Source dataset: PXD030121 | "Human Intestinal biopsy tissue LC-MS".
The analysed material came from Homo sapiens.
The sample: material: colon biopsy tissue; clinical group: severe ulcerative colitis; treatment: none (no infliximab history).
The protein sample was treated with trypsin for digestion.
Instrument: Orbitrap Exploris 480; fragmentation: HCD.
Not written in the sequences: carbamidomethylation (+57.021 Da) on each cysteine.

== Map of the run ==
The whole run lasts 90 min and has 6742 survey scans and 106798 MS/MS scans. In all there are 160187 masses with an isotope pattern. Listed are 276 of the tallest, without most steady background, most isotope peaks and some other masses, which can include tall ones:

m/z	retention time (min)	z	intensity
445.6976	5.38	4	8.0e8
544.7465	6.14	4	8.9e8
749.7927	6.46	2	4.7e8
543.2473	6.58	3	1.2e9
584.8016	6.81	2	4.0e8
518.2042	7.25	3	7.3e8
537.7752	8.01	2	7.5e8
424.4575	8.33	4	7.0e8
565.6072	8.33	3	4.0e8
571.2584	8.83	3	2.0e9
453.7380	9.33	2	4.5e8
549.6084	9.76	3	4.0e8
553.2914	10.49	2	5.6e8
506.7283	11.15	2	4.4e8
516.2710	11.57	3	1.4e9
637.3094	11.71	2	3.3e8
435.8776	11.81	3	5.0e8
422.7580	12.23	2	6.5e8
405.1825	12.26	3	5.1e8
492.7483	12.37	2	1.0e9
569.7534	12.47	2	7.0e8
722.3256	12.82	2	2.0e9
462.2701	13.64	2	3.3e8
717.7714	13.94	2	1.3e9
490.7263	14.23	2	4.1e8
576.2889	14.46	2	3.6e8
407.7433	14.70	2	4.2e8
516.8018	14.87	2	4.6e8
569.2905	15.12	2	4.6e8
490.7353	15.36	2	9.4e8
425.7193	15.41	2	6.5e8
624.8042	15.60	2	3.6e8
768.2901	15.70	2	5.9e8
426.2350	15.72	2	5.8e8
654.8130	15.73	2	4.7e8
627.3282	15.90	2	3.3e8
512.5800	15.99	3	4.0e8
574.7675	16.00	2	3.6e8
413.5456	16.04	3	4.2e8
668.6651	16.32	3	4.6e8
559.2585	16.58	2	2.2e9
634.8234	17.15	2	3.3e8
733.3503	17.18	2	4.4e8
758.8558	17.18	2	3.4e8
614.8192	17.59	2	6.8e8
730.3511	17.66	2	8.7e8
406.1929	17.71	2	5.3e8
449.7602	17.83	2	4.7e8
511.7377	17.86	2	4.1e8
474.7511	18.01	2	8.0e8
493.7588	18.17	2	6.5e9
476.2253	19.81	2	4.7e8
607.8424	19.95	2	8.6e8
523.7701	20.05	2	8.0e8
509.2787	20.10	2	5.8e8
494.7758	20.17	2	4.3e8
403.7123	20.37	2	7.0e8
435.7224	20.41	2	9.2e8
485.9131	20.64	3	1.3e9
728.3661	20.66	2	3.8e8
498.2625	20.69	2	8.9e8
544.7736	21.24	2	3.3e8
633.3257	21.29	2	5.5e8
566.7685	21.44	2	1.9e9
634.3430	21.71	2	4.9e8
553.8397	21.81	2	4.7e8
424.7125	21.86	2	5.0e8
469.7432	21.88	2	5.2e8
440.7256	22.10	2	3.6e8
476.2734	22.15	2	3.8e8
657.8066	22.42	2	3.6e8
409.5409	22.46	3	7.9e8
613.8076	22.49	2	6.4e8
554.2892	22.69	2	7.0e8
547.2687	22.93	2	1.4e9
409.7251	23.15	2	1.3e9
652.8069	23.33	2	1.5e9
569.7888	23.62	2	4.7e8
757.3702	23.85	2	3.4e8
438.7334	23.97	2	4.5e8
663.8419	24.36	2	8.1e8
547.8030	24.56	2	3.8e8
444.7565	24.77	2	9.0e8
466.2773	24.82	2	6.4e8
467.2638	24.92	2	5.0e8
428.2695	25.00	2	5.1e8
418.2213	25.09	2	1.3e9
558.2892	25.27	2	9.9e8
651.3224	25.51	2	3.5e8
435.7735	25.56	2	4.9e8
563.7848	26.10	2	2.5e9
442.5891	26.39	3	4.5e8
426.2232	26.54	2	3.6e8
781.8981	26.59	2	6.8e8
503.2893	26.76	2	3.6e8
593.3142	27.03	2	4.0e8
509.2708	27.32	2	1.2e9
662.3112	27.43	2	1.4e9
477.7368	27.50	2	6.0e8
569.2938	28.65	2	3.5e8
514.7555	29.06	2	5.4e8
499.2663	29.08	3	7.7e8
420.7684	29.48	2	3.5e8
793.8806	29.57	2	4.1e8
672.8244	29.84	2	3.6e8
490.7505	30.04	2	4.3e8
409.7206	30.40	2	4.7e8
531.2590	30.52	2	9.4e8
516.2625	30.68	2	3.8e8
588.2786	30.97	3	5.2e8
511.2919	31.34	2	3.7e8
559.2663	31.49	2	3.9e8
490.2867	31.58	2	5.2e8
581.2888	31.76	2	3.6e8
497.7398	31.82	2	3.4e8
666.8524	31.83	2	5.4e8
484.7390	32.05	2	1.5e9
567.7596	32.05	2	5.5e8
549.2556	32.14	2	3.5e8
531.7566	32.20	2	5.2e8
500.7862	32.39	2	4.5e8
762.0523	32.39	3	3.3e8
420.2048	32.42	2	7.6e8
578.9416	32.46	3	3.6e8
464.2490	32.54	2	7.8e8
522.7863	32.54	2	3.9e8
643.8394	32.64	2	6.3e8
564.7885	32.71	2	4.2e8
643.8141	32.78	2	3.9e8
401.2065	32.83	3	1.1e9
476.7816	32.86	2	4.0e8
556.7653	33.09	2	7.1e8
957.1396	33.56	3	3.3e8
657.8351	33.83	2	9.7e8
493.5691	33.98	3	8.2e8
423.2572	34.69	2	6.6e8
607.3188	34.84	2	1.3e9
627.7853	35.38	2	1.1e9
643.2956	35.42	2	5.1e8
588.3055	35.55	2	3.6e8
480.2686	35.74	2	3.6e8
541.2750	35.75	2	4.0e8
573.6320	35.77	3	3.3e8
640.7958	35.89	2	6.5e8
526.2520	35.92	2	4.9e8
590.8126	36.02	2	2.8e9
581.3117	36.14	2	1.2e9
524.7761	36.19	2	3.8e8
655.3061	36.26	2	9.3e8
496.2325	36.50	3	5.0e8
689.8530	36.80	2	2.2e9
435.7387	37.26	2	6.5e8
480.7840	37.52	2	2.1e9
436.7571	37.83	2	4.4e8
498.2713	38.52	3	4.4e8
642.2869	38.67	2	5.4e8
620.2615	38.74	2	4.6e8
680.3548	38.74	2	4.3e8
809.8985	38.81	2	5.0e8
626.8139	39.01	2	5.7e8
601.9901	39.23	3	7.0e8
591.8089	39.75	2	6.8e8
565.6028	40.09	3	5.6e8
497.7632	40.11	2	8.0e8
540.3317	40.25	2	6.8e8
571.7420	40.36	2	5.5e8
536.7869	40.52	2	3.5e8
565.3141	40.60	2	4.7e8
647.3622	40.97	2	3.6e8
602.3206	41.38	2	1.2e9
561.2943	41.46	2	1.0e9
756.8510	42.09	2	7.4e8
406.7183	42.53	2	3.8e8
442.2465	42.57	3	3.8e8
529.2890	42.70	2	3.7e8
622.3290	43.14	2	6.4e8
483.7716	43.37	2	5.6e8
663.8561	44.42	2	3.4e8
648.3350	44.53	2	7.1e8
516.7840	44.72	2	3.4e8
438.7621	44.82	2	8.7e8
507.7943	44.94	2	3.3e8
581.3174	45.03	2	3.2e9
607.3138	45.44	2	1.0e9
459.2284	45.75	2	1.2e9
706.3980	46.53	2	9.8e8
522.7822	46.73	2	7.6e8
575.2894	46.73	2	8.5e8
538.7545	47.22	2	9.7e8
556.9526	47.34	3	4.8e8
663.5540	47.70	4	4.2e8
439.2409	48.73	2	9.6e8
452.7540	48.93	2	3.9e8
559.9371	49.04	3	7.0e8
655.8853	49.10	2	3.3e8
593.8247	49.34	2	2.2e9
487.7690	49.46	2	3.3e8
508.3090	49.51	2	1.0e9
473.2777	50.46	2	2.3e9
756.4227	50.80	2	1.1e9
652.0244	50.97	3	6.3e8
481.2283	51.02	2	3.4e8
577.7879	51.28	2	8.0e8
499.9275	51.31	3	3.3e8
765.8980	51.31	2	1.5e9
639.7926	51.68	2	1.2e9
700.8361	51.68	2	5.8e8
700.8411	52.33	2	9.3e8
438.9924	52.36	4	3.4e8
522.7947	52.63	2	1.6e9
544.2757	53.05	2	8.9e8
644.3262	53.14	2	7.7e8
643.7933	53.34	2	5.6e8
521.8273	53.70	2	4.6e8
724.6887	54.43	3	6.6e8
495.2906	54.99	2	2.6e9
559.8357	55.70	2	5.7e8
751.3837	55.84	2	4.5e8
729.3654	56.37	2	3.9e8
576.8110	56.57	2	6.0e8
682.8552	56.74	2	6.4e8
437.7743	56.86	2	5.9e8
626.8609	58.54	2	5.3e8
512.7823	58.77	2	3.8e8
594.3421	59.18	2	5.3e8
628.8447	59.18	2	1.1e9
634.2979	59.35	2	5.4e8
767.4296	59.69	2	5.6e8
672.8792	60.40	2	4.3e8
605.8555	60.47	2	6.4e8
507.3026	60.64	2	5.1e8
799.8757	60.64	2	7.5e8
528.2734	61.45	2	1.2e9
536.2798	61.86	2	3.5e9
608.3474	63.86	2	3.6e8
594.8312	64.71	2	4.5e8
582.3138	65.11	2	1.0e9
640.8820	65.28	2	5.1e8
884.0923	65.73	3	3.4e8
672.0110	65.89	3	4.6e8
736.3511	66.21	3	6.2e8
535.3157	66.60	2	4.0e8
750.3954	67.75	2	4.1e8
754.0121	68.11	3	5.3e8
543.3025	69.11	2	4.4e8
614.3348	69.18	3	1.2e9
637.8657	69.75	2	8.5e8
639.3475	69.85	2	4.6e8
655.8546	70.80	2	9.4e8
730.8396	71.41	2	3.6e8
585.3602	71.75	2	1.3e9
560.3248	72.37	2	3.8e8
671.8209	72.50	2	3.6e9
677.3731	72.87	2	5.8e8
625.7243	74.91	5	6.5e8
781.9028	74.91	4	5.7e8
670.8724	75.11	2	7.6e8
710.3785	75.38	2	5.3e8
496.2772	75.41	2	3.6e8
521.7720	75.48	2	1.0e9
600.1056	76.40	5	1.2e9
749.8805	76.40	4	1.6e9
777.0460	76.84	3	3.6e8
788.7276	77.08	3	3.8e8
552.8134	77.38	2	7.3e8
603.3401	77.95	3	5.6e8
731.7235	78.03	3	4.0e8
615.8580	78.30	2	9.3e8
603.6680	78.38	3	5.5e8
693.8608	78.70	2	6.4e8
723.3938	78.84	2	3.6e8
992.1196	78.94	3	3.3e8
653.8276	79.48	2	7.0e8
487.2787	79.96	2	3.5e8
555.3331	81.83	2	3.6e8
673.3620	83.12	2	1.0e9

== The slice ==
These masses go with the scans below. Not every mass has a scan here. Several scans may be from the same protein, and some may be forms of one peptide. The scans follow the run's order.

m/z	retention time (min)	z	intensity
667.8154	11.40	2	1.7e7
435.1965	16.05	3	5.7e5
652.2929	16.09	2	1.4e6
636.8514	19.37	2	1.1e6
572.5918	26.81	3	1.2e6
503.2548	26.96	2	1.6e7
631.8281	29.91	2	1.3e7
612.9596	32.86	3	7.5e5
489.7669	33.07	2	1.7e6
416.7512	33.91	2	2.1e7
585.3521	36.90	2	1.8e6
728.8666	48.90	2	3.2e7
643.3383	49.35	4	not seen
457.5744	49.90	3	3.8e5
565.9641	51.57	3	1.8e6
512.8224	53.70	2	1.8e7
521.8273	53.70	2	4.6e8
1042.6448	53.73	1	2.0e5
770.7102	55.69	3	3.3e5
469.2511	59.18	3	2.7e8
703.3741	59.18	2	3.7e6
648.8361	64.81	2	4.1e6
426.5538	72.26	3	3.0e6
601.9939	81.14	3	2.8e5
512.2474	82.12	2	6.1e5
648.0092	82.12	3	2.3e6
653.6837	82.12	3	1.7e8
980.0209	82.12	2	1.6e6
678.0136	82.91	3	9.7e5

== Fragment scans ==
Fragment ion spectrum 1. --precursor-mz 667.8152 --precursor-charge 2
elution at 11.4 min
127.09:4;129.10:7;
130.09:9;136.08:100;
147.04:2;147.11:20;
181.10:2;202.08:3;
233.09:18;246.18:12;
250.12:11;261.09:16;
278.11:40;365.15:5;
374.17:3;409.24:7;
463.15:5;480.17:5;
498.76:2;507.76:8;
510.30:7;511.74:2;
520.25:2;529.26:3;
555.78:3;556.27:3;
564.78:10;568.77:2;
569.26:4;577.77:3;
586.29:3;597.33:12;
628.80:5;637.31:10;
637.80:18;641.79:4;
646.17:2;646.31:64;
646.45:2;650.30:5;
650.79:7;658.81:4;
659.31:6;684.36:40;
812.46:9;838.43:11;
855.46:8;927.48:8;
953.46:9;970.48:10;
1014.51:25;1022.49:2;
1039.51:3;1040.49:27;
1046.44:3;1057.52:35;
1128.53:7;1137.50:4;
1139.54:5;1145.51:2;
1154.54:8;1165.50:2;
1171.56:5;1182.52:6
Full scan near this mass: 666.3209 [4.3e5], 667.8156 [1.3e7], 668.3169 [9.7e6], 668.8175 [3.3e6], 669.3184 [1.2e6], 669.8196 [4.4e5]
Match: YNSDK[Carbamyl]SSTYVK
Chance of being right: 0.90
What each peak is: 129.10 -> y1-H2O, 130.09 -> y1-NH3, 136.08 -> immonium Y, 147.11 -> y1, 202.08 -> int(NS), 246.18 -> y2, 250.12 -> a2, 261.09 -> b2-NH3, 278.11 -> b2, 365.15 -> b3, 374.17 -> int(SDK[Carbamyl]), 409.24 -> y3, 463.15 -> b4-NH3, 480.17 -> b4, 510.30 -> y4, 529.26 -> y9++, 577.77 -> y10-NH3++, 586.29 -> y10++, 597.33 -> y5, 658.81 -> precursor-H2O++, 659.31 -> precursor-NH3++, 684.36 -> y6, 838.43 -> y7-NH3, 855.46 -> y7, 953.46 -> y8-NH3, 970.48 -> y8, 1039.51 -> y9-H2O, 1040.49 -> y9-NH3, 1057.52 -> y9, 1154.54 -> y10-NH3, 1171.56 -> y10

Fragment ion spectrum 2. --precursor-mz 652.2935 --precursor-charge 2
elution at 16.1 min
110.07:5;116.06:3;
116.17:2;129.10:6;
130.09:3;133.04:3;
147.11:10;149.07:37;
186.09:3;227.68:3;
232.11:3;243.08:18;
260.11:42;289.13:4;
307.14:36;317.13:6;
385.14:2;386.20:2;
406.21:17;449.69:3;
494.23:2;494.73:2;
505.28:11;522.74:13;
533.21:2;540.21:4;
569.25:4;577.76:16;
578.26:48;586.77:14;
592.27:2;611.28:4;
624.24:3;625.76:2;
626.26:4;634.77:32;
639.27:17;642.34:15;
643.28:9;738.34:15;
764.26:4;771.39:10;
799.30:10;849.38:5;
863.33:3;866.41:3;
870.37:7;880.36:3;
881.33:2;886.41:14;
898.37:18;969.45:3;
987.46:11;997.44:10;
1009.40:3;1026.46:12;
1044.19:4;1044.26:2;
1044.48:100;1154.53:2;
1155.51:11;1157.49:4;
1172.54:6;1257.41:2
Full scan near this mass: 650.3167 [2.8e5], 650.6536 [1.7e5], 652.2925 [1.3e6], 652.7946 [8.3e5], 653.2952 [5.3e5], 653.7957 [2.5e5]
Match: MQGTDEHVVCK
Chance of being right: 0.99
What each peak is: 110.07 -> immonium H, 129.10 -> y1-H2O, 130.09 -> y1-NH3, 133.04 -> immonium C(cam), 147.11 -> y1, 186.09 -> int(QG), 232.11 -> a2, 243.08 -> b2-NH3, 260.11 -> b2, 289.13 -> a3, 307.14 -> y2, 317.13 -> b3, 386.20 -> y6++, 406.21 -> y3, 449.69 -> b8++, 494.23 -> y8++, 494.73 -> y8++ 13C, 505.28 -> y4, 522.74 -> y9++, 533.21 -> b5, 577.76 -> y10-H2O++, 578.26 -> y10-NH3++, 586.77 -> y10++, 642.34 -> y5, 643.28 -> precursor-H2O++, 771.39 -> y6, 799.30 -> b7, 870.37 -> a8, 880.36 -> b8-H2O, 881.33 -> b8-NH3, 886.41 -> y7, 898.37 -> b8, 969.45 -> y8-H2O, 987.46 -> y8, 997.44 -> b9, 1026.46 -> y9-H2O, 1044.48 -> y9, 1154.53 -> y10-H2O, 1155.51 -> y10-NH3, 1172.54 -> y10

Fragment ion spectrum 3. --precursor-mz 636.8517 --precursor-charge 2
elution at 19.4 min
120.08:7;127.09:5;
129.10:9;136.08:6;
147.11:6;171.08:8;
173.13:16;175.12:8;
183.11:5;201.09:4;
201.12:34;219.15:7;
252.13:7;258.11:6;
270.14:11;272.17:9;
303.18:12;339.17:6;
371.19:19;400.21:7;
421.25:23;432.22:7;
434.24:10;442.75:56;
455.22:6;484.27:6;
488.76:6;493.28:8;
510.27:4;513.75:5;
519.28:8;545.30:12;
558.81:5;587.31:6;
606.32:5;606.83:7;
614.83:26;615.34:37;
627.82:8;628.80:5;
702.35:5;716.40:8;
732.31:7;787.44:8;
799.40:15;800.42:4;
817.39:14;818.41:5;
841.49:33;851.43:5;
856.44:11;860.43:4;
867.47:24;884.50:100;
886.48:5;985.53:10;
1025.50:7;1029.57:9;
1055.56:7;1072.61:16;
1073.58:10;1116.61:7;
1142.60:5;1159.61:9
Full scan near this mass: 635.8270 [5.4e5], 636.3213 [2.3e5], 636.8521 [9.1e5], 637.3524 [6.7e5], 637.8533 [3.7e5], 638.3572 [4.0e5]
Match: ISSTPAK[Carbamyl]LEQR
Chance of being right: 0.90
What each peak is: 173.13 -> a2, 175.12 -> y1, 183.11 -> b2-H2O, 201.12 -> b2, 258.11 -> int(EQ), 270.14 -> b3-H2O, 303.18 -> y2, 371.19 -> b4-H2O, 421.25 -> b8++, 432.22 -> y3, 434.24 -> y7-NH3++, 442.75 -> y7++, 484.27 -> y8-H2O++, 493.28 -> y8++, 545.30 -> y4, 716.40 -> y5, 787.44 -> y6, 867.47 -> y7-NH3, 884.50 -> y7, 1055.56 -> y9-NH3, 1142.60 -> y10-NH3, 1159.61 -> y10

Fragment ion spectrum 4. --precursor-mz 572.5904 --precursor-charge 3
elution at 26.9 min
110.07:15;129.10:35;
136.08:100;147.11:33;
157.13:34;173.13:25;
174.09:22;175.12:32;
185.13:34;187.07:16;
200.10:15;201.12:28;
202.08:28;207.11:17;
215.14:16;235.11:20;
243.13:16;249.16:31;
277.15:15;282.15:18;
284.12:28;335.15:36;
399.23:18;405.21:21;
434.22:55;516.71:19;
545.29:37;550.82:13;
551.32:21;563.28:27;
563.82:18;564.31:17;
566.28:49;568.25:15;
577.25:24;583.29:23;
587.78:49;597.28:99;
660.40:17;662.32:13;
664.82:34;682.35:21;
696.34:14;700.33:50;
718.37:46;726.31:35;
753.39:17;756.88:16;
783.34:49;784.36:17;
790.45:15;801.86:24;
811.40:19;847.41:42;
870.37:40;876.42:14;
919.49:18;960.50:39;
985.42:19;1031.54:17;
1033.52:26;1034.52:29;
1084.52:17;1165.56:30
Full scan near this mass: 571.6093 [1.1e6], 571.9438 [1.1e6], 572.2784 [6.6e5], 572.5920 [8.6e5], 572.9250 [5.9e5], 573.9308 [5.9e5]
Match: LYQASPADSGEYVCR
Chance of being right: 0.99
What each peak is: 136.08 -> immonium Y, 175.12 -> y1, 249.16 -> a2, 277.15 -> b2, 284.12 -> int(PAD), 335.15 -> y2, 405.21 -> b3, 434.22 -> y3, 563.28 -> b5, 568.25 -> y10-H2O++, 577.25 -> y10++, 597.28 -> y4, 726.31 -> y5, 783.34 -> y6, 801.86 -> y14++, 870.37 -> y7, 985.42 -> y8

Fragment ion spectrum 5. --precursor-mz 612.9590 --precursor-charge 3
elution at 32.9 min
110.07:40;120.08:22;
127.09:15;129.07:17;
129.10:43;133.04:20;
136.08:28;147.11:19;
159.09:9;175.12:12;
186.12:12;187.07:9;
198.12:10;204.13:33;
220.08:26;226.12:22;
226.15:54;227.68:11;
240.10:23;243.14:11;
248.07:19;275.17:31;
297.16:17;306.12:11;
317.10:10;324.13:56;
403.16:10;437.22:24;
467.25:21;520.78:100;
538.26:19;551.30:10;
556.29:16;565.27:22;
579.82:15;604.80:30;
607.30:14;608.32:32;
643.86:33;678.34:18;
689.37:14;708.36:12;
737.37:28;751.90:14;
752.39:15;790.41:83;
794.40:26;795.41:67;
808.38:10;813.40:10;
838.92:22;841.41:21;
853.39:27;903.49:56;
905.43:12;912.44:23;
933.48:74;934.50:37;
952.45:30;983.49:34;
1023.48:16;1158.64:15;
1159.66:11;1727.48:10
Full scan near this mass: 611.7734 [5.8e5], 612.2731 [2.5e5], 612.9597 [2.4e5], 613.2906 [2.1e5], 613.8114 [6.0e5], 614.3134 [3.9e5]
Match: CSSSEGAPKPVYNWVR
Chance of being right: 0.99
What each peak is: 133.04 -> a1, 136.08 -> immonium Y, 159.09 -> immonium W, 175.12 -> y1, 220.08 -> a2, 226.12 -> int(GAP), 248.07 -> b2, 317.10 -> b3-H2O, 467.25 -> y7++, 556.29 -> y4-H2O, 579.82 -> y9++, 643.86 -> y11++, 708.36 -> y12++, 737.37 -> y5, 751.90 -> y13++, 752.39 -> y13++ 13C, 795.41 -> y14++, 838.92 -> y15++, 933.48 -> y7, 1158.64 -> y9
Likely interfering peptide: DAHLTWEVAGK, charge 2, m/z 613.81; its peaks: 147.11 -> y1, 187.07 -> b2, 204.13 -> y2, 275.17 -> y3, 324.13 -> b3, 437.22 -> b4, 538.26 -> b5, 689.37 -> y6, 790.41 -> y7, 853.39 -> b7, 903.49 -> y8, 952.45 -> b8, 1023.48 -> b9

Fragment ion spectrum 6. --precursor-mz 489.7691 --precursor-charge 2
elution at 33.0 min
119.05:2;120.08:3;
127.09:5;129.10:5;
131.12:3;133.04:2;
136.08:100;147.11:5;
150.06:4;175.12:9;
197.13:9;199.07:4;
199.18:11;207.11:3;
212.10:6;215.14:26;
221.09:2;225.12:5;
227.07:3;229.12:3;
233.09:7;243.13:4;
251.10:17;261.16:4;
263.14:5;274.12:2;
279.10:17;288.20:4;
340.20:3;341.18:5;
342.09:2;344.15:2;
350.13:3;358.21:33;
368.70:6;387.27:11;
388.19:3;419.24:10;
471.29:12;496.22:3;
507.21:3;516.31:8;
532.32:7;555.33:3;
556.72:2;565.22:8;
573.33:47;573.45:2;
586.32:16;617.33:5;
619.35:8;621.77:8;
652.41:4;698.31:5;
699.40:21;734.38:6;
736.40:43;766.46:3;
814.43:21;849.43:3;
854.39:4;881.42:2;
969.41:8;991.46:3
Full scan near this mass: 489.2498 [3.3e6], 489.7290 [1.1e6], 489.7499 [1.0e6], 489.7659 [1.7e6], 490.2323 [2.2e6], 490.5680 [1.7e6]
Match: ELYGEVIR
Chance of being right: 0.99
What each peak is: 136.08 -> immonium Y, 175.12 -> y1, 215.14 -> a2, 221.09 -> int(YG), 225.12 -> b2-H2O, 229.12 -> int(EV), 243.13 -> b2, 288.20 -> y2, 350.13 -> int(YGE), 368.70 -> y6++, 387.27 -> y3, 388.19 -> b3-H2O, 516.31 -> y4, 555.33 -> y5-H2O, 573.33 -> y5, 736.40 -> y6
Likely interfering peptide: YDIDLPNK, charge 2, m/z 489.25; its peaks: 147.11 -> y1, 261.16 -> y2, 279.10 -> b2, 358.21 -> y3, 471.29 -> y4, 507.21 -> b4, 586.32 -> y5, 699.40 -> y6, 814.43 -> y7

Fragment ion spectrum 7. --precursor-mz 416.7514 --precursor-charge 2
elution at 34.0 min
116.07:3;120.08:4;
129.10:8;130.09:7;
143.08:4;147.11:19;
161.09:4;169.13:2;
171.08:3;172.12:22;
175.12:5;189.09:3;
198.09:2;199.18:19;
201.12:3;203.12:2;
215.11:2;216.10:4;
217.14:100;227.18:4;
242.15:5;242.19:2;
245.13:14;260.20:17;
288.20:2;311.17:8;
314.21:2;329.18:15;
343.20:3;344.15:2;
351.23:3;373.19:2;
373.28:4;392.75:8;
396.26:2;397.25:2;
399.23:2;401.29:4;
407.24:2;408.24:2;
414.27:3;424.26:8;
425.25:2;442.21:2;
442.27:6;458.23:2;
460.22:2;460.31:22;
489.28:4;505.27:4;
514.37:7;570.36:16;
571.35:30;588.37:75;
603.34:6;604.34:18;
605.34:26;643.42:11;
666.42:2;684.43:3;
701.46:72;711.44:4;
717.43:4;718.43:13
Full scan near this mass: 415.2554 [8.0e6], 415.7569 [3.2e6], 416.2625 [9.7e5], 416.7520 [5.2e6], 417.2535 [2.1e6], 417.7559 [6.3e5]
Match: MLQSLLK
Chance of being right: 0.85
Could also be: MLQSIIK (prob. 0.15)
What each peak is, assuming the first: 129.10 -> y1-H2O, 130.09 -> y1-NH3, 147.11 -> y1, 198.09 -> int(QS-H2O), 199.18 -> int(LL-CO), 201.12 -> int(SL), 216.10 -> int(QS), 217.14 -> a2, 227.18 -> int(LL), 242.15 -> int(LQ), 242.19 -> y2-H2O, 245.13 -> b2, 260.20 -> y2, 311.17 -> int(LQS-H2O), 314.21 -> int(SLL), 329.18 -> int(LQS), 351.23 -> y6++, 373.19 -> b3, 373.28 -> y3, 408.24 -> precursor-NH3++, 442.21 -> b4-H2O, 460.22 -> b4, 460.31 -> y4, 570.36 -> y5-H2O, 571.35 -> y5-NH3, 588.37 -> y5, 684.43 -> y6-NH3, 701.46 -> y6

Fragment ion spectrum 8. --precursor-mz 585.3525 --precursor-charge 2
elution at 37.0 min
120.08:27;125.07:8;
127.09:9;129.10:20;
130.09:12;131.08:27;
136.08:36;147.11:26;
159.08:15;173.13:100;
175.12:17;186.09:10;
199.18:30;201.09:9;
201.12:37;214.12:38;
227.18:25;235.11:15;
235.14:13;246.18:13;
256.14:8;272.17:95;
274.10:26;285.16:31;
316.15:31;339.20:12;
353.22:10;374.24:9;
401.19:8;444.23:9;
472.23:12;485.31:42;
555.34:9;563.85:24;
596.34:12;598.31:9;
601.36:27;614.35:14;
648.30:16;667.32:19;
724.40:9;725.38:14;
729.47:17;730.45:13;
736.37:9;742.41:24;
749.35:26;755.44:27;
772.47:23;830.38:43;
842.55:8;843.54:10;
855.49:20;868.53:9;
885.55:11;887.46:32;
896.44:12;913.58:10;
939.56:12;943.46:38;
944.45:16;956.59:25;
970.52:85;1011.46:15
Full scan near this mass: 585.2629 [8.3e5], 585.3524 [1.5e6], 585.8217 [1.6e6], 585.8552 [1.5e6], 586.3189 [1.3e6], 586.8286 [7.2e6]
Match: VNALK[Carbamyl]NLQVK
Chance of being right: 0.90
What each peak is: 129.10 -> y1-H2O, 130.09 -> y1-NH3, 147.11 -> y1, 214.12 -> b2, 246.18 -> y2, 285.16 -> b3, 374.24 -> y3, 601.36 -> y5, 755.44 -> y6-NH3, 772.47 -> y6, 868.53 -> y7-NH3, 885.55 -> y7, 939.56 -> y8-NH3, 956.59 -> y8

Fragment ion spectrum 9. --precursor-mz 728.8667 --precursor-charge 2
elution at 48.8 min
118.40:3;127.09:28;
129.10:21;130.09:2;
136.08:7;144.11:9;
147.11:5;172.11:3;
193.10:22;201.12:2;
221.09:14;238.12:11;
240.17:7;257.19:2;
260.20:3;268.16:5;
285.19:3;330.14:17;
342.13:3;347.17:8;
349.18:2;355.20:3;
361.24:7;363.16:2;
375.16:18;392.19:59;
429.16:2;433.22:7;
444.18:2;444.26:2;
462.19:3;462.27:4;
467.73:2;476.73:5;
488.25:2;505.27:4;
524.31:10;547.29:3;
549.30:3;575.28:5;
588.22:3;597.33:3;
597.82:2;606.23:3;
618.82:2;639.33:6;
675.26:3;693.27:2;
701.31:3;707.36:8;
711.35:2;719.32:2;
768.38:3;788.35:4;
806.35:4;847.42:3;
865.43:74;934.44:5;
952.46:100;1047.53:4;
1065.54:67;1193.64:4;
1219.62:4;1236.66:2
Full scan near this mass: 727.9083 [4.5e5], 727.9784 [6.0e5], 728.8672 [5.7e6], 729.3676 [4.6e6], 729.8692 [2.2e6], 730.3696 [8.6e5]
Match: GYK[Carbamyl]LSPEDYTLK
Chance of being right: 0.90
What each peak is: 129.10 -> y1-H2O, 130.09 -> y1-NH3, 136.08 -> immonium Y, 147.11 -> y1, 193.10 -> a2, 201.12 -> int(LS), 221.09 -> b2, 257.19 -> int(K[Carbamyl]L-CO), 260.20 -> y2, 285.19 -> int(K[Carbamyl]L), 342.13 -> int(PED), 361.24 -> y3, 375.16 -> b3-NH3, 392.19 -> b3, 429.16 -> int(SPED), 433.22 -> y7++, 467.73 -> y8-H2O++, 476.73 -> y8++, 488.25 -> b4-NH3, 505.27 -> b4, 524.31 -> y4, 575.28 -> b5-NH3, 618.82 -> y10++, 639.33 -> y5, 719.32 -> int(PEDYTL), 768.38 -> y6, 847.42 -> y7-H2O, 865.43 -> y7, 934.44 -> y8-H2O, 952.46 -> y8, 1047.53 -> y9-H2O, 1065.54 -> y9, 1219.62 -> y10-NH3

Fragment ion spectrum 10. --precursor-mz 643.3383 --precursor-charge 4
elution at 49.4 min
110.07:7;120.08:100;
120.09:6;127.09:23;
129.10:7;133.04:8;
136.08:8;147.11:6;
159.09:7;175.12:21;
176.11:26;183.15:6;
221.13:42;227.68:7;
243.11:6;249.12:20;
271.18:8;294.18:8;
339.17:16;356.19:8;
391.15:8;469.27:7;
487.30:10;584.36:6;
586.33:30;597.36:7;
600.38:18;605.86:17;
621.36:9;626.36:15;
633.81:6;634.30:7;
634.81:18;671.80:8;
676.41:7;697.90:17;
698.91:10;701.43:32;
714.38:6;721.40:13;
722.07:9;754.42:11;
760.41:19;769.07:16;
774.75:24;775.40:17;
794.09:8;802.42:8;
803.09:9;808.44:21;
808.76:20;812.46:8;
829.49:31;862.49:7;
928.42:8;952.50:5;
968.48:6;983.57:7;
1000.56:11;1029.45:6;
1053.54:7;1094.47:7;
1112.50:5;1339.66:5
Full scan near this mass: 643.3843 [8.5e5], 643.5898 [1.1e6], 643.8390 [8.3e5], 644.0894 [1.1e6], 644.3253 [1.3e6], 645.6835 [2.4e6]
Match: FTCTVTHTDLPSPLK[Carbamyl]QTISRPK
Chance of being right: 0.85
What each peak is: 110.07 -> immonium H, 120.08 -> immonium F, 129.10 -> y1-H2O, 133.04 -> immonium C(cam), 147.11 -> y1, 221.13 -> a2, 249.12 -> b2, 391.15 -> b3-H2O, 487.30 -> y4, 597.36 -> y10-NH3++, 600.38 -> y5, 605.86 -> y10++, 671.80 -> b12-H2O++, 697.90 -> y12++, 701.43 -> y6, 721.40 -> y19+++, 774.75 -> y20+++, 808.44 -> y21+++, 808.76 -> b21+++, 812.46 -> y7-NH3, 829.49 -> y7, 862.49 -> y15++, 983.57 -> y8-NH3

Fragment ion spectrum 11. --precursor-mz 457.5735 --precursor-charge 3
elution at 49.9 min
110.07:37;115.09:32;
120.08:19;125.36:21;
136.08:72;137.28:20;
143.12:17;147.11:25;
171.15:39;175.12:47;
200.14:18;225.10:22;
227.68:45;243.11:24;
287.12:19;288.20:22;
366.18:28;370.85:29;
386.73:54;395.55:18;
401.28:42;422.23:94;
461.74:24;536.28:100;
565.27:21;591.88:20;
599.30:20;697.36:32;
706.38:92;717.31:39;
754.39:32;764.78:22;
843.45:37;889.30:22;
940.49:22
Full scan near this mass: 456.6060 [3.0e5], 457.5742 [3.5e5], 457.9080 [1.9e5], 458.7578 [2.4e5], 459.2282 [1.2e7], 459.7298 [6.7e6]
Match: EGLDIHSSMILR
Chance of being right: 0.99
What each peak is: 110.07 -> immonium H, 175.12 -> y1, 288.20 -> y2, 366.18 -> int(DIH), 395.55 -> y10+++, 401.28 -> y3, 422.23 -> y7++, 536.28 -> y9++, 706.38 -> y6

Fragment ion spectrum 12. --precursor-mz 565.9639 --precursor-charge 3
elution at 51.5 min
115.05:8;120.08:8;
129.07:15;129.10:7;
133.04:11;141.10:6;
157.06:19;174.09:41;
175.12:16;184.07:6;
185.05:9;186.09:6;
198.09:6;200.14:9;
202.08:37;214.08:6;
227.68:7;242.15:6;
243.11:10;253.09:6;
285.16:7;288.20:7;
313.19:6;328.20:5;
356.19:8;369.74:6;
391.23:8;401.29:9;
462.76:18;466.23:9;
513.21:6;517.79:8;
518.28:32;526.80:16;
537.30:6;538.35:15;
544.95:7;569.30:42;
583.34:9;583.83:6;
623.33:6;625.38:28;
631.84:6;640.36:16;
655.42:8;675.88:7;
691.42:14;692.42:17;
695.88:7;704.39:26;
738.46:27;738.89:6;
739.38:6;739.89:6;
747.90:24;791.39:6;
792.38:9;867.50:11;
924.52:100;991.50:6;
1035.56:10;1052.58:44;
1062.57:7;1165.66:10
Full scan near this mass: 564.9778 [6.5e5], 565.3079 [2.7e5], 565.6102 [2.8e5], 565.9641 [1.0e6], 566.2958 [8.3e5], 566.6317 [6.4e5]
Match: NSSGANLQGELSHIIR
Chance of being right: 0.99
What each peak is: 129.07 -> int(GA), 174.09 -> a2, 175.12 -> y1, 184.07 -> b2-H2O, 185.05 -> b2-NH3, 186.09 -> int(AN), 202.08 -> b2, 242.15 -> int(LQ), 243.11 -> int(GAN), 288.20 -> y2, 313.19 -> y5++, 356.19 -> int(NLQ), 369.74 -> y6++, 401.29 -> y3, 462.76 -> y8++, 513.21 -> b6-H2O, 517.79 -> y9-H2O++, 518.28 -> y9-NH3++, 526.80 -> y9++, 538.35 -> y4, 583.34 -> y10++, 625.38 -> y5, 640.36 -> y11++, 675.88 -> y12++, 695.88 -> y13-NH3++, 704.39 -> y13++, 738.46 -> y6, 738.89 -> y14-H2O++, 747.90 -> y14++, 867.50 -> y7, 924.52 -> y8, 1035.56 -> y9-NH3, 1052.58 -> y9, 1165.66 -> y10

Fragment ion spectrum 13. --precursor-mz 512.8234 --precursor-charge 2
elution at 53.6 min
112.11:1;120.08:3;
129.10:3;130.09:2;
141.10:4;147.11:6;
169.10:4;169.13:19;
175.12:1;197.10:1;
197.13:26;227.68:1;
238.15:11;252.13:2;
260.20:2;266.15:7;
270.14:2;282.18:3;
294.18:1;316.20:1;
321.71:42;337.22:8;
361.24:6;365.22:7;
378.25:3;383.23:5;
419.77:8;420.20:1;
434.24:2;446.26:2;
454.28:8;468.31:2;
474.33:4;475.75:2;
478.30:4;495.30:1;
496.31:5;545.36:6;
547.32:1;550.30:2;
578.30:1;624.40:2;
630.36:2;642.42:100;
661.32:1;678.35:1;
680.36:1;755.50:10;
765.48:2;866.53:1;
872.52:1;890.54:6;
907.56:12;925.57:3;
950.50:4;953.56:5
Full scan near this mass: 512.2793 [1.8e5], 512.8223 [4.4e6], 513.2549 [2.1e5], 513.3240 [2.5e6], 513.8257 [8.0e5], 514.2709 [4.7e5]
Match: VST[Dehydrated]LPAITLK
Chance of being right: 0.75
Could also be: VS[Dehydrated]TLPAITLK (prob. 0.15)
What each peak is, assuming the first: 129.10 -> y1-H2O, 130.09 -> y1-NH3, 147.11 -> y1, 169.10 -> b2-H2O, 169.13 -> int(T[Dehydrated]L-CO), 197.13 -> int(T[Dehydrated]L), 252.13 -> b3-H2O, 260.20 -> y2, 270.14 -> b3, 282.18 -> int(LPA), 294.18 -> int(T[Dehydrated]LP), 321.71 -> y6++, 361.24 -> y3, 365.22 -> b4-H2O, 378.25 -> y7++, 383.23 -> b4, 419.77 -> y8++, 454.28 -> y9-H2O++, 474.33 -> y4, 496.31 -> int(PAITL), 545.36 -> y5, 624.40 -> y6-H2O, 642.42 -> y6, 755.50 -> y7, 907.56 -> y9-H2O, 925.57 -> y9

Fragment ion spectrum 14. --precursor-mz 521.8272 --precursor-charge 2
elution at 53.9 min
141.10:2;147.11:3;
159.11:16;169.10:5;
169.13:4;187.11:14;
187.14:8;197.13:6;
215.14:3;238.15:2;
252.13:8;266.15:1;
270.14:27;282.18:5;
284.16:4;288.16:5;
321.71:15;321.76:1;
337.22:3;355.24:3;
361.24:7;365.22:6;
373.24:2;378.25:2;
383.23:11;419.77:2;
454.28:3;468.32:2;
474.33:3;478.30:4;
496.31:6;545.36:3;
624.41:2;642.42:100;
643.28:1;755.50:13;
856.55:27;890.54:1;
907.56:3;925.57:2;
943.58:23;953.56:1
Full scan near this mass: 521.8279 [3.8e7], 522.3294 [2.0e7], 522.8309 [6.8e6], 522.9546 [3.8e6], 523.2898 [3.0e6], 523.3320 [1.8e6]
Match: VSTLPAITLK
Chance of being right: 0.99
What each peak is: 147.11 -> y1, 159.11 -> a2, 169.10 -> b2-H2O, 187.11 -> b2, 187.14 -> int(TL-CO), 197.13 -> int(TL-H2O), 215.14 -> int(TL), 270.14 -> b3-H2O, 282.18 -> int(LPA), 288.16 -> b3, 321.71 -> y6++, 361.24 -> y3, 378.25 -> y7++, 383.23 -> b4-H2O, 419.77 -> y8-H2O++, 474.33 -> y4, 496.31 -> int(PAITL), 545.36 -> y5, 624.41 -> y6-H2O, 642.42 -> y6, 755.50 -> y7, 856.55 -> y8, 925.57 -> y9-H2O, 943.58 -> y9

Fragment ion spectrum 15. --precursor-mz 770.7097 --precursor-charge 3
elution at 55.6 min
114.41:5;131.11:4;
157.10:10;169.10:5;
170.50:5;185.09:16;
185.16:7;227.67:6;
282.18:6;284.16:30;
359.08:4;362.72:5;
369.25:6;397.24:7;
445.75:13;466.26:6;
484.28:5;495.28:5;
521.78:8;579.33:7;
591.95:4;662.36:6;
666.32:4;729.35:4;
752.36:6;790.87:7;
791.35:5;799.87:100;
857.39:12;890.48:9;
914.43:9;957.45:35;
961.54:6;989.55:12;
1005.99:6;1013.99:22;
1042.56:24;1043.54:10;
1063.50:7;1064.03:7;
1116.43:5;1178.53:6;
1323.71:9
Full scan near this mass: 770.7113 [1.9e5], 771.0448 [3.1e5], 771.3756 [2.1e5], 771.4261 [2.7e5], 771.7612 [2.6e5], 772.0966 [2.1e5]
Match: SPVISIDPPSSTVQQGQDASFK and a sodium ion in place of a proton (+21.982 Da), position not fixed by the fragments
Chance of being right: 0.40
What each peak is: 157.10 -> a2, 185.09 -> b2, 284.16 -> b3, 397.24 -> b4, 466.26 -> b5-H2O, 790.87 -> y15-H2O++, 791.35 -> y15-NH3++, 799.87 -> y15++, 857.39 -> y16++, 957.45 -> y18++, 1013.99 -> y19++

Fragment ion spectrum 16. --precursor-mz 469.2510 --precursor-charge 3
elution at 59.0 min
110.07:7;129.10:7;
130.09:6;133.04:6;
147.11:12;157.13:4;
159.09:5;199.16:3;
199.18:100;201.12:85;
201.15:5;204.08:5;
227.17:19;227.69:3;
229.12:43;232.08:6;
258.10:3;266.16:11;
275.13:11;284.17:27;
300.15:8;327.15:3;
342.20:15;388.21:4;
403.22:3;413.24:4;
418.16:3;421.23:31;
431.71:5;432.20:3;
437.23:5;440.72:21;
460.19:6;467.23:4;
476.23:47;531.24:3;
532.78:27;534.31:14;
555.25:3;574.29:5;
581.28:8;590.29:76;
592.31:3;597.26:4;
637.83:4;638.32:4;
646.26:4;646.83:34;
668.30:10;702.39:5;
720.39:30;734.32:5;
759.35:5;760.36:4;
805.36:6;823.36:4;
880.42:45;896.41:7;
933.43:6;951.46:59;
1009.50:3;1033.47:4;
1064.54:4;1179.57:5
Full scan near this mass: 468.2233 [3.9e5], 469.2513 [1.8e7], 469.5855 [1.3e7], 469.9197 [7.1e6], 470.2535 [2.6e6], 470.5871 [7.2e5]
Match: LLDIACWIHHK
Chance of being right: 0.99
What each peak is: 110.07 -> immonium H, 129.10 -> y1-H2O, 130.09 -> y1-NH3, 133.04 -> immonium C(cam), 147.11 -> y1, 159.09 -> immonium W, 199.18 -> a2, 201.12 -> int(LD-CO), 204.08 -> int(AC-CO), 227.17 -> b2, 229.12 -> int(LD), 232.08 -> int(AC), 266.16 -> y2-H2O, 275.13 -> int(HH), 284.17 -> y2, 300.15 -> int(DIA), 342.20 -> b3, 388.21 -> int(IHH), 403.22 -> y3-H2O, 413.24 -> int(LDIA), 418.16 -> int(ACW), 421.23 -> y3, 432.20 -> y6-NH3++, 437.23 -> int(WIH), 440.72 -> y6++, 476.23 -> y7++, 532.78 -> y8++, 534.31 -> y4, 574.29 -> int(WIHH), 581.28 -> y9-H2O++, 590.29 -> y9++, 597.26 -> int(CWIH), 637.83 -> y10-H2O++, 638.32 -> y10-NH3++, 646.83 -> y10++, 720.39 -> y5, 880.42 -> y6, 951.46 -> y7, 1064.54 -> y8, 1179.57 -> y9

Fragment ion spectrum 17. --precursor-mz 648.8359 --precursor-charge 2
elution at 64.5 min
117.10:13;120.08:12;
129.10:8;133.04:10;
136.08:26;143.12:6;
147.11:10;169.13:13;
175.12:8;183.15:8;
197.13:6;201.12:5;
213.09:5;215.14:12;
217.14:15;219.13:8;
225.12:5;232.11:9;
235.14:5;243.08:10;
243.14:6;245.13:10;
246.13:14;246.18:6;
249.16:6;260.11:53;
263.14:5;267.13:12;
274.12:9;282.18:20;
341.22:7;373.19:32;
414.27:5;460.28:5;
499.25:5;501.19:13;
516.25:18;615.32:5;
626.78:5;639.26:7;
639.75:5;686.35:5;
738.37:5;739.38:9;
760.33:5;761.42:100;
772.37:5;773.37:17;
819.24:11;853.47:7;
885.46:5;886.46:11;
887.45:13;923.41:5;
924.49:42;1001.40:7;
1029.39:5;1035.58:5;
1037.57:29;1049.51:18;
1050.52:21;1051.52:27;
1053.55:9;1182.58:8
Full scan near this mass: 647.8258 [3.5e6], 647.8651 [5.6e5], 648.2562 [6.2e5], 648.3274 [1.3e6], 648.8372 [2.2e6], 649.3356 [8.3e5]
Match: VCLYPGFVDVK
Chance of being right: 0.99
What each peak is: 120.08 -> immonium F, 129.10 -> y1-H2O, 133.04 -> immonium C(cam), 136.08 -> immonium Y, 147.11 -> y1, 232.11 -> a2, 246.18 -> y2, 260.11 -> b2, 373.19 -> b3, 460.28 -> y4, 516.25 -> int(PGFVD), 615.32 -> int(PGFVDV), 761.42 -> y7, 924.49 -> y8, 1037.57 -> y9

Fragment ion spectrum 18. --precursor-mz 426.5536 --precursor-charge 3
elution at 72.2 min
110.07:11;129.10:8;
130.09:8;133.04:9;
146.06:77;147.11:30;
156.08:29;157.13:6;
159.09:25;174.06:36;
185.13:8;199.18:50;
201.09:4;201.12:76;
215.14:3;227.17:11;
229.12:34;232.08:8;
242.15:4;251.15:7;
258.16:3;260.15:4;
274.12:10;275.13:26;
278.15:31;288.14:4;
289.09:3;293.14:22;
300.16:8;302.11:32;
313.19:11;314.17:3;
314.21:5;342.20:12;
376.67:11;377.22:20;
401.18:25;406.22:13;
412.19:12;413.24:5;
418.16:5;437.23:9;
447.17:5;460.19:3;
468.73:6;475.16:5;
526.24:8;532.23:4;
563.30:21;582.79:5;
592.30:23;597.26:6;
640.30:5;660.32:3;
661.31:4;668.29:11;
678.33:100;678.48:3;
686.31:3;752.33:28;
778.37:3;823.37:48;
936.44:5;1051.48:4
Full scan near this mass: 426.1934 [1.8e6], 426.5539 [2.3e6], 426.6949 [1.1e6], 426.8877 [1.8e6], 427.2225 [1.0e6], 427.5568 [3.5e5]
Compared with scan 16, this peptide measures about 128.09 Da lighter. Recurring here: scan 16's b2 and b3. Shifted by that mass: scan 16's y2 to 156.08 (y1 here), y3 to 293.14 (y2 here), y4 to 406.22 (y3 here), y5 to 592.30 (y4 here), y6 to 752.33 (y5 here).
Match: LLDIACWIHH
Chance of being right: 0.99
What each peak is: 110.07 -> immonium H, 133.04 -> immonium C(cam), 156.08 -> y1, 159.09 -> immonium W, 199.18 -> a2, 227.17 -> b2, 275.13 -> y2-H2O, 293.14 -> y2, 300.16 -> int(DIA), 314.21 -> a3, 342.20 -> b3, 376.67 -> y5++, 406.22 -> y3, 412.19 -> y6++, 413.24 -> int(LDIA), 418.16 -> int(ACW), 437.23 -> int(WIH), 460.19 -> int(DIAC), 468.73 -> y7++, 526.24 -> y8++, 582.79 -> y9++, 592.30 -> y4, 597.26 -> int(CWIH), 752.33 -> y5, 823.37 -> y6, 936.44 -> y7, 1051.48 -> y8

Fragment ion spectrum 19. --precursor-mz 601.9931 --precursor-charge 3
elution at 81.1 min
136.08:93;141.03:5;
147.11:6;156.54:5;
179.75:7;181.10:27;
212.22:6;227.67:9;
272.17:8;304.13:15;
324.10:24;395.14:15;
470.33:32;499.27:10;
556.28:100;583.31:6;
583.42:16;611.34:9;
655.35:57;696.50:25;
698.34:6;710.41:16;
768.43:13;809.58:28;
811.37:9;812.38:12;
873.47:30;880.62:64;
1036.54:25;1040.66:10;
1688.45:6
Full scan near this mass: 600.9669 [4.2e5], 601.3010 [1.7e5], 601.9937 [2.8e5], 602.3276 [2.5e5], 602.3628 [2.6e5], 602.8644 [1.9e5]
Match: TPLIADVYYIVGGT[Dehydrated]SPR
Chance of being right: 0.55
Could also be: TPLIADVYYIVGGTS[Dehydrated]PR (prob. 0.30)
What each peak is, assuming the first: 136.08 -> immonium Y, 181.10 -> b2-H2O, 272.17 -> y2, 556.28 -> y6, 611.34 -> b6, 655.35 -> y7, 710.41 -> b7, 768.43 -> y8, 873.47 -> b8, 1036.54 -> b9

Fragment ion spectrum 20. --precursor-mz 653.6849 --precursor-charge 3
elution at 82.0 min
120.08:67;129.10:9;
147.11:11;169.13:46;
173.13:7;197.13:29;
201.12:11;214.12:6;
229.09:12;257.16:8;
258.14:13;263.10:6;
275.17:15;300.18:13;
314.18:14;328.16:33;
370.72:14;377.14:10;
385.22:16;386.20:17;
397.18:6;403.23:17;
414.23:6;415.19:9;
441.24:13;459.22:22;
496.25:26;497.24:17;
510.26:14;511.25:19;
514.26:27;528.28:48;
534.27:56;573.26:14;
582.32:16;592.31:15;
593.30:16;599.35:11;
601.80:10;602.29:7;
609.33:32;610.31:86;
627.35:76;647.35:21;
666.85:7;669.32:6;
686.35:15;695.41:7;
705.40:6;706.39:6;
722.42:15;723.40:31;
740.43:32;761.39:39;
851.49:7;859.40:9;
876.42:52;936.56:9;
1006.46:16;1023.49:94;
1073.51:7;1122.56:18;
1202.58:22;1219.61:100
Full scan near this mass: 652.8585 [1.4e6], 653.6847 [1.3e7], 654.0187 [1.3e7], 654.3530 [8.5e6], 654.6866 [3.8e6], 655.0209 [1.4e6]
Match: ISVNNVLPVFDNLMQQK
Chance of being right: 0.99
What each peak is: 120.08 -> immonium F, 129.10 -> y1-H2O, 147.11 -> y1, 169.13 -> int(PV-CO), 173.13 -> a2, 197.13 -> int(PV), 201.12 -> b2, 214.12 -> int(VN), 229.09 -> int(NN), 257.16 -> y2-H2O, 258.14 -> y2-NH3, 263.10 -> int(FD), 275.17 -> y2, 328.16 -> int(VNN), 377.14 -> int(FDN), 385.22 -> y3-H2O, 386.20 -> y3-NH3, 403.23 -> y3, 414.23 -> b4, 415.19 -> int(SVNN), 441.24 -> int(NNVL), 459.22 -> int(PVFD), 510.26 -> b5-H2O, 511.25 -> b5-NH3, 528.28 -> b5, 534.27 -> y4, 573.26 -> int(PVFDN), 599.35 -> a6, 601.80 -> y10-NH3++, 609.33 -> b6-H2O, 610.31 -> y10++, 627.35 -> b6, 647.35 -> y5, 666.85 -> y11++, 686.35 -> int(PVFDNL), 722.42 -> b7-H2O, 723.40 -> b7-NH3, 740.43 -> b7, 761.39 -> y6, 859.40 -> y7-NH3, 876.42 -> y7, 936.56 -> b9, 1006.46 -> y8-NH3, 1023.49 -> y8, 1122.56 -> y9, 1202.58 -> y10-NH3, 1219.61 -> y10

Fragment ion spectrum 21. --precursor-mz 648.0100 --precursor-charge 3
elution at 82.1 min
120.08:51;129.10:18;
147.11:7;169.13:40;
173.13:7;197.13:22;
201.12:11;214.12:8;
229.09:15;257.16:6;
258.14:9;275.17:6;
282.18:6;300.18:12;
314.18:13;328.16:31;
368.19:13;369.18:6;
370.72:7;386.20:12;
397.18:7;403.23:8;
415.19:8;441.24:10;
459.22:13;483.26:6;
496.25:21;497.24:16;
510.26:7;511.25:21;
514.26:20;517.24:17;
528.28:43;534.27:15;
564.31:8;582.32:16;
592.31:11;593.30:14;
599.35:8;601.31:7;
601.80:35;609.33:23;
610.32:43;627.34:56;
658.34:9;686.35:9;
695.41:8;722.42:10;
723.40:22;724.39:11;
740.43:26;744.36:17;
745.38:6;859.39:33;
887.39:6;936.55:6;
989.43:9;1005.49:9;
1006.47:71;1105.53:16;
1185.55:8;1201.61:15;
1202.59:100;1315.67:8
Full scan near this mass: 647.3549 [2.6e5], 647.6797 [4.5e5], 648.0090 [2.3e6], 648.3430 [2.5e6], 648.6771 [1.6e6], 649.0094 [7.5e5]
Match: no peptide assigned

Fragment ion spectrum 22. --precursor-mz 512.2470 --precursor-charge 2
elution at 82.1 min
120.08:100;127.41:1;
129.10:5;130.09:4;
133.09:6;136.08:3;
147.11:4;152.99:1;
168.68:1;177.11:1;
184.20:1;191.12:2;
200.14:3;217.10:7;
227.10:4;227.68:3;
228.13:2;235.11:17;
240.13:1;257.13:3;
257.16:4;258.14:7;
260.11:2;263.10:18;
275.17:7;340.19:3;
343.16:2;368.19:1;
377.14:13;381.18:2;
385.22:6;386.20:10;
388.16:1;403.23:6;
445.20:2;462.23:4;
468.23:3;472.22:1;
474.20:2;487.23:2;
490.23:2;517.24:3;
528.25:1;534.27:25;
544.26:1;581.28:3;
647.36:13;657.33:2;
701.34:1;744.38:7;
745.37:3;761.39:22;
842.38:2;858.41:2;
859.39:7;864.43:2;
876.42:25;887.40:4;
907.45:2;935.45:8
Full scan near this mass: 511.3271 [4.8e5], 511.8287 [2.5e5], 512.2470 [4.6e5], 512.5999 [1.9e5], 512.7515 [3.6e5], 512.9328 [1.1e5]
Relative to scan 20, this peptide measures about 935.55 Da lighter. The two peak together, so the shorter may have broken off the longer in the ion source. The peaks in common include scan 20's y1, y2, y3, y4, y5, y6 and y7.
Match: FDNLMQQK
Chance of being right: 0.99
What each peak is: 120.08 -> immonium F, 129.10 -> y1-H2O, 130.09 -> y1-NH3, 147.11 -> y1, 200.14 -> int(NL-CO), 228.13 -> int(NL), 235.11 -> a2, 257.13 -> int(QQ), 257.16 -> y2-H2O, 258.14 -> y2-NH3, 260.11 -> int(MQ), 263.10 -> b2, 275.17 -> y2, 343.16 -> int(DNL), 377.14 -> b3, 385.22 -> y3-H2O, 386.20 -> y3-NH3, 403.23 -> y3, 462.23 -> a4, 472.22 -> b4-H2O, 474.20 -> int(DNLM), 487.23 -> int(NLMQ), 490.23 -> b4, 517.24 -> y4-NH3, 534.27 -> y4, 647.36 -> y5, 744.38 -> y6-NH3, 761.39 -> y6, 858.41 -> y7-H2O, 876.42 -> y7

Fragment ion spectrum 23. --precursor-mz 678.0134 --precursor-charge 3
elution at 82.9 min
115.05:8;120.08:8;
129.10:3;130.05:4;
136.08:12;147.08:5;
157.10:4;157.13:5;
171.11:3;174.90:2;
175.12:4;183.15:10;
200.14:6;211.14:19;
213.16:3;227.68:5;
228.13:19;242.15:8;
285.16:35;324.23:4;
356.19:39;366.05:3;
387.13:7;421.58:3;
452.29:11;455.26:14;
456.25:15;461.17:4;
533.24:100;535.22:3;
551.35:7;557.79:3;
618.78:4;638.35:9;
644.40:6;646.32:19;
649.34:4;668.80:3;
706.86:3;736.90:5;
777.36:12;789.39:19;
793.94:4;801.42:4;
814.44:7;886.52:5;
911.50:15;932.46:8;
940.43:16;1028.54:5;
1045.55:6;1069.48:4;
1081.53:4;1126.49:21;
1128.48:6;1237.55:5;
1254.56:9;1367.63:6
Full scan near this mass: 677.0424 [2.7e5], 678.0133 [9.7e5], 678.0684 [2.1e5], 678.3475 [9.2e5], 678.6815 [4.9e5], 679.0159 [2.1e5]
Match: [Carbamyl]-AIGAVPLIQGEYMIPCEK
Chance of being right: 0.90
What each peak is: 115.05 -> b1, 129.10 -> y1-H2O, 136.08 -> immonium Y, 171.11 -> int(IG), 183.15 -> int(PL-CO), 200.14 -> a2, 211.14 -> int(PL), 228.13 -> b2, 242.15 -> int(IQ), 285.16 -> b3, 324.23 -> int(PLI), 356.19 -> b4, 387.13 -> int(PCE), 452.29 -> int(PLIQ), 455.26 -> b5, 533.24 -> y4, 618.78 -> y10-H2O++, 638.35 -> int(PLIQGE), 646.32 -> y5, 777.36 -> y6, 789.39 -> y13++, 940.43 -> y7, 1069.48 -> y8, 1126.49 -> y9, 1254.56 -> y10, 1367.63 -> y11

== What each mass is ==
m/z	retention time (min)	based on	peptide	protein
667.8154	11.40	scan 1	YNSDK[Carbamyl]SSTYVK	CTSD
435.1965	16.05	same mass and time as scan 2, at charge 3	MQGTDEHVVCK	IGHM
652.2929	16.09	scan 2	MQGTDEHVVCK	IGHM
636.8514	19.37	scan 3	ISSTPAK[Carbamyl]LEQR	HSPG2
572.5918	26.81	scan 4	LYQASPADSGEYVCR	HSPG2
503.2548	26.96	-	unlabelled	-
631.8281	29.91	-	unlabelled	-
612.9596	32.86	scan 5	CSSSEGAPKPVYNWVR	VSIG2
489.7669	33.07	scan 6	ELYGEVIR	INPP5D
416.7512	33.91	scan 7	MLQSLLK	MYO6 (or a close relative)
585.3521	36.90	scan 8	VNALK[Carbamyl]NLQVK	NAP1L1
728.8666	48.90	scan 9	GYK[Carbamyl]LSPEDYTLK	CTSD
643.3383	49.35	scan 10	FTCTVTHTDLPSPLK[Carbamyl]QTISRPK	IGHM (or a close relative)
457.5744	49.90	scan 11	EGLDIHSSMILR	ZZEF1
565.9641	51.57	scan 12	NSSGANLQGELSHIIR	ZZEF1
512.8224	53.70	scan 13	VST[Dehydrated]LPAITLK (site uncertain)	CTSD
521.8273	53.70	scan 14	VSTLPAITLK	CTSD
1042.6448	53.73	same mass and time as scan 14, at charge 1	VSTLPAITLK	CTSD
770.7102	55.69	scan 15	SPVISIDPPSSTVQQGQDASFK, carrying a sodium ion in place of a proton (+21.982 Da) at an undetermined site (only a guess)	HSPG2, if the peptide is right
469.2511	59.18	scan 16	LLDIACWIHHK	CTSD
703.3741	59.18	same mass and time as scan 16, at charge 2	LLDIACWIHHK	CTSD
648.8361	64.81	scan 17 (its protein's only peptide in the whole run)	VCLYPGFVDVK	ALKBH3 (rests on one peptide)
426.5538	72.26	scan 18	LLDIACWIHH	CTSD
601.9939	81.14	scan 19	TPLIADVYYIVGGT[Dehydrated]SPR (site uncertain)	NAAA
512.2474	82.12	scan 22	FDNLMQQK	CTSD
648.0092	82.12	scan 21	unlabelled	-
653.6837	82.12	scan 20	ISVNNVLPVFDNLMQQK	CTSD
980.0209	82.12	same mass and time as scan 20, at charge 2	ISVNNVLPVFDNLMQQK	CTSD
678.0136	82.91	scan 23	[Carbamyl]-AIGAVPLIQGEYMIPCEK	CTSD

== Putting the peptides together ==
- Scans 1, 9, 13, 14, 16, 18, 20, 22 and 23: 8 peptides of Cathepsin D (CTSD, P07339). These scans cover residues 112-133, 206-222, 314-341 and 346-357 of its 412 residues.
- Scans 2 and 10: 2 peptides of Immunoglobulin heavy constant mu (IGHM, P01871). These scans cover residues 79-89 and 301-322 of its 474 residues. 1 of the peptides could also come from a close relative.
- Scans 3 and 4: 2 peptides of Basement membrane-specific heparan sulfate proteoglycan core protein (HSPG2, P98160). These scans cover residues 2394-2408 and 3149-3159 of its 4391 residues. Scan 15 may belong here too.
- Scans 11 and 12: 2 peptides of Zinc finger ZZ-type and EF-hand domain-containing protein 1 (ZZEF1, O43149). These scans cover residues 142-157 and 177-188 of its 2961 residues.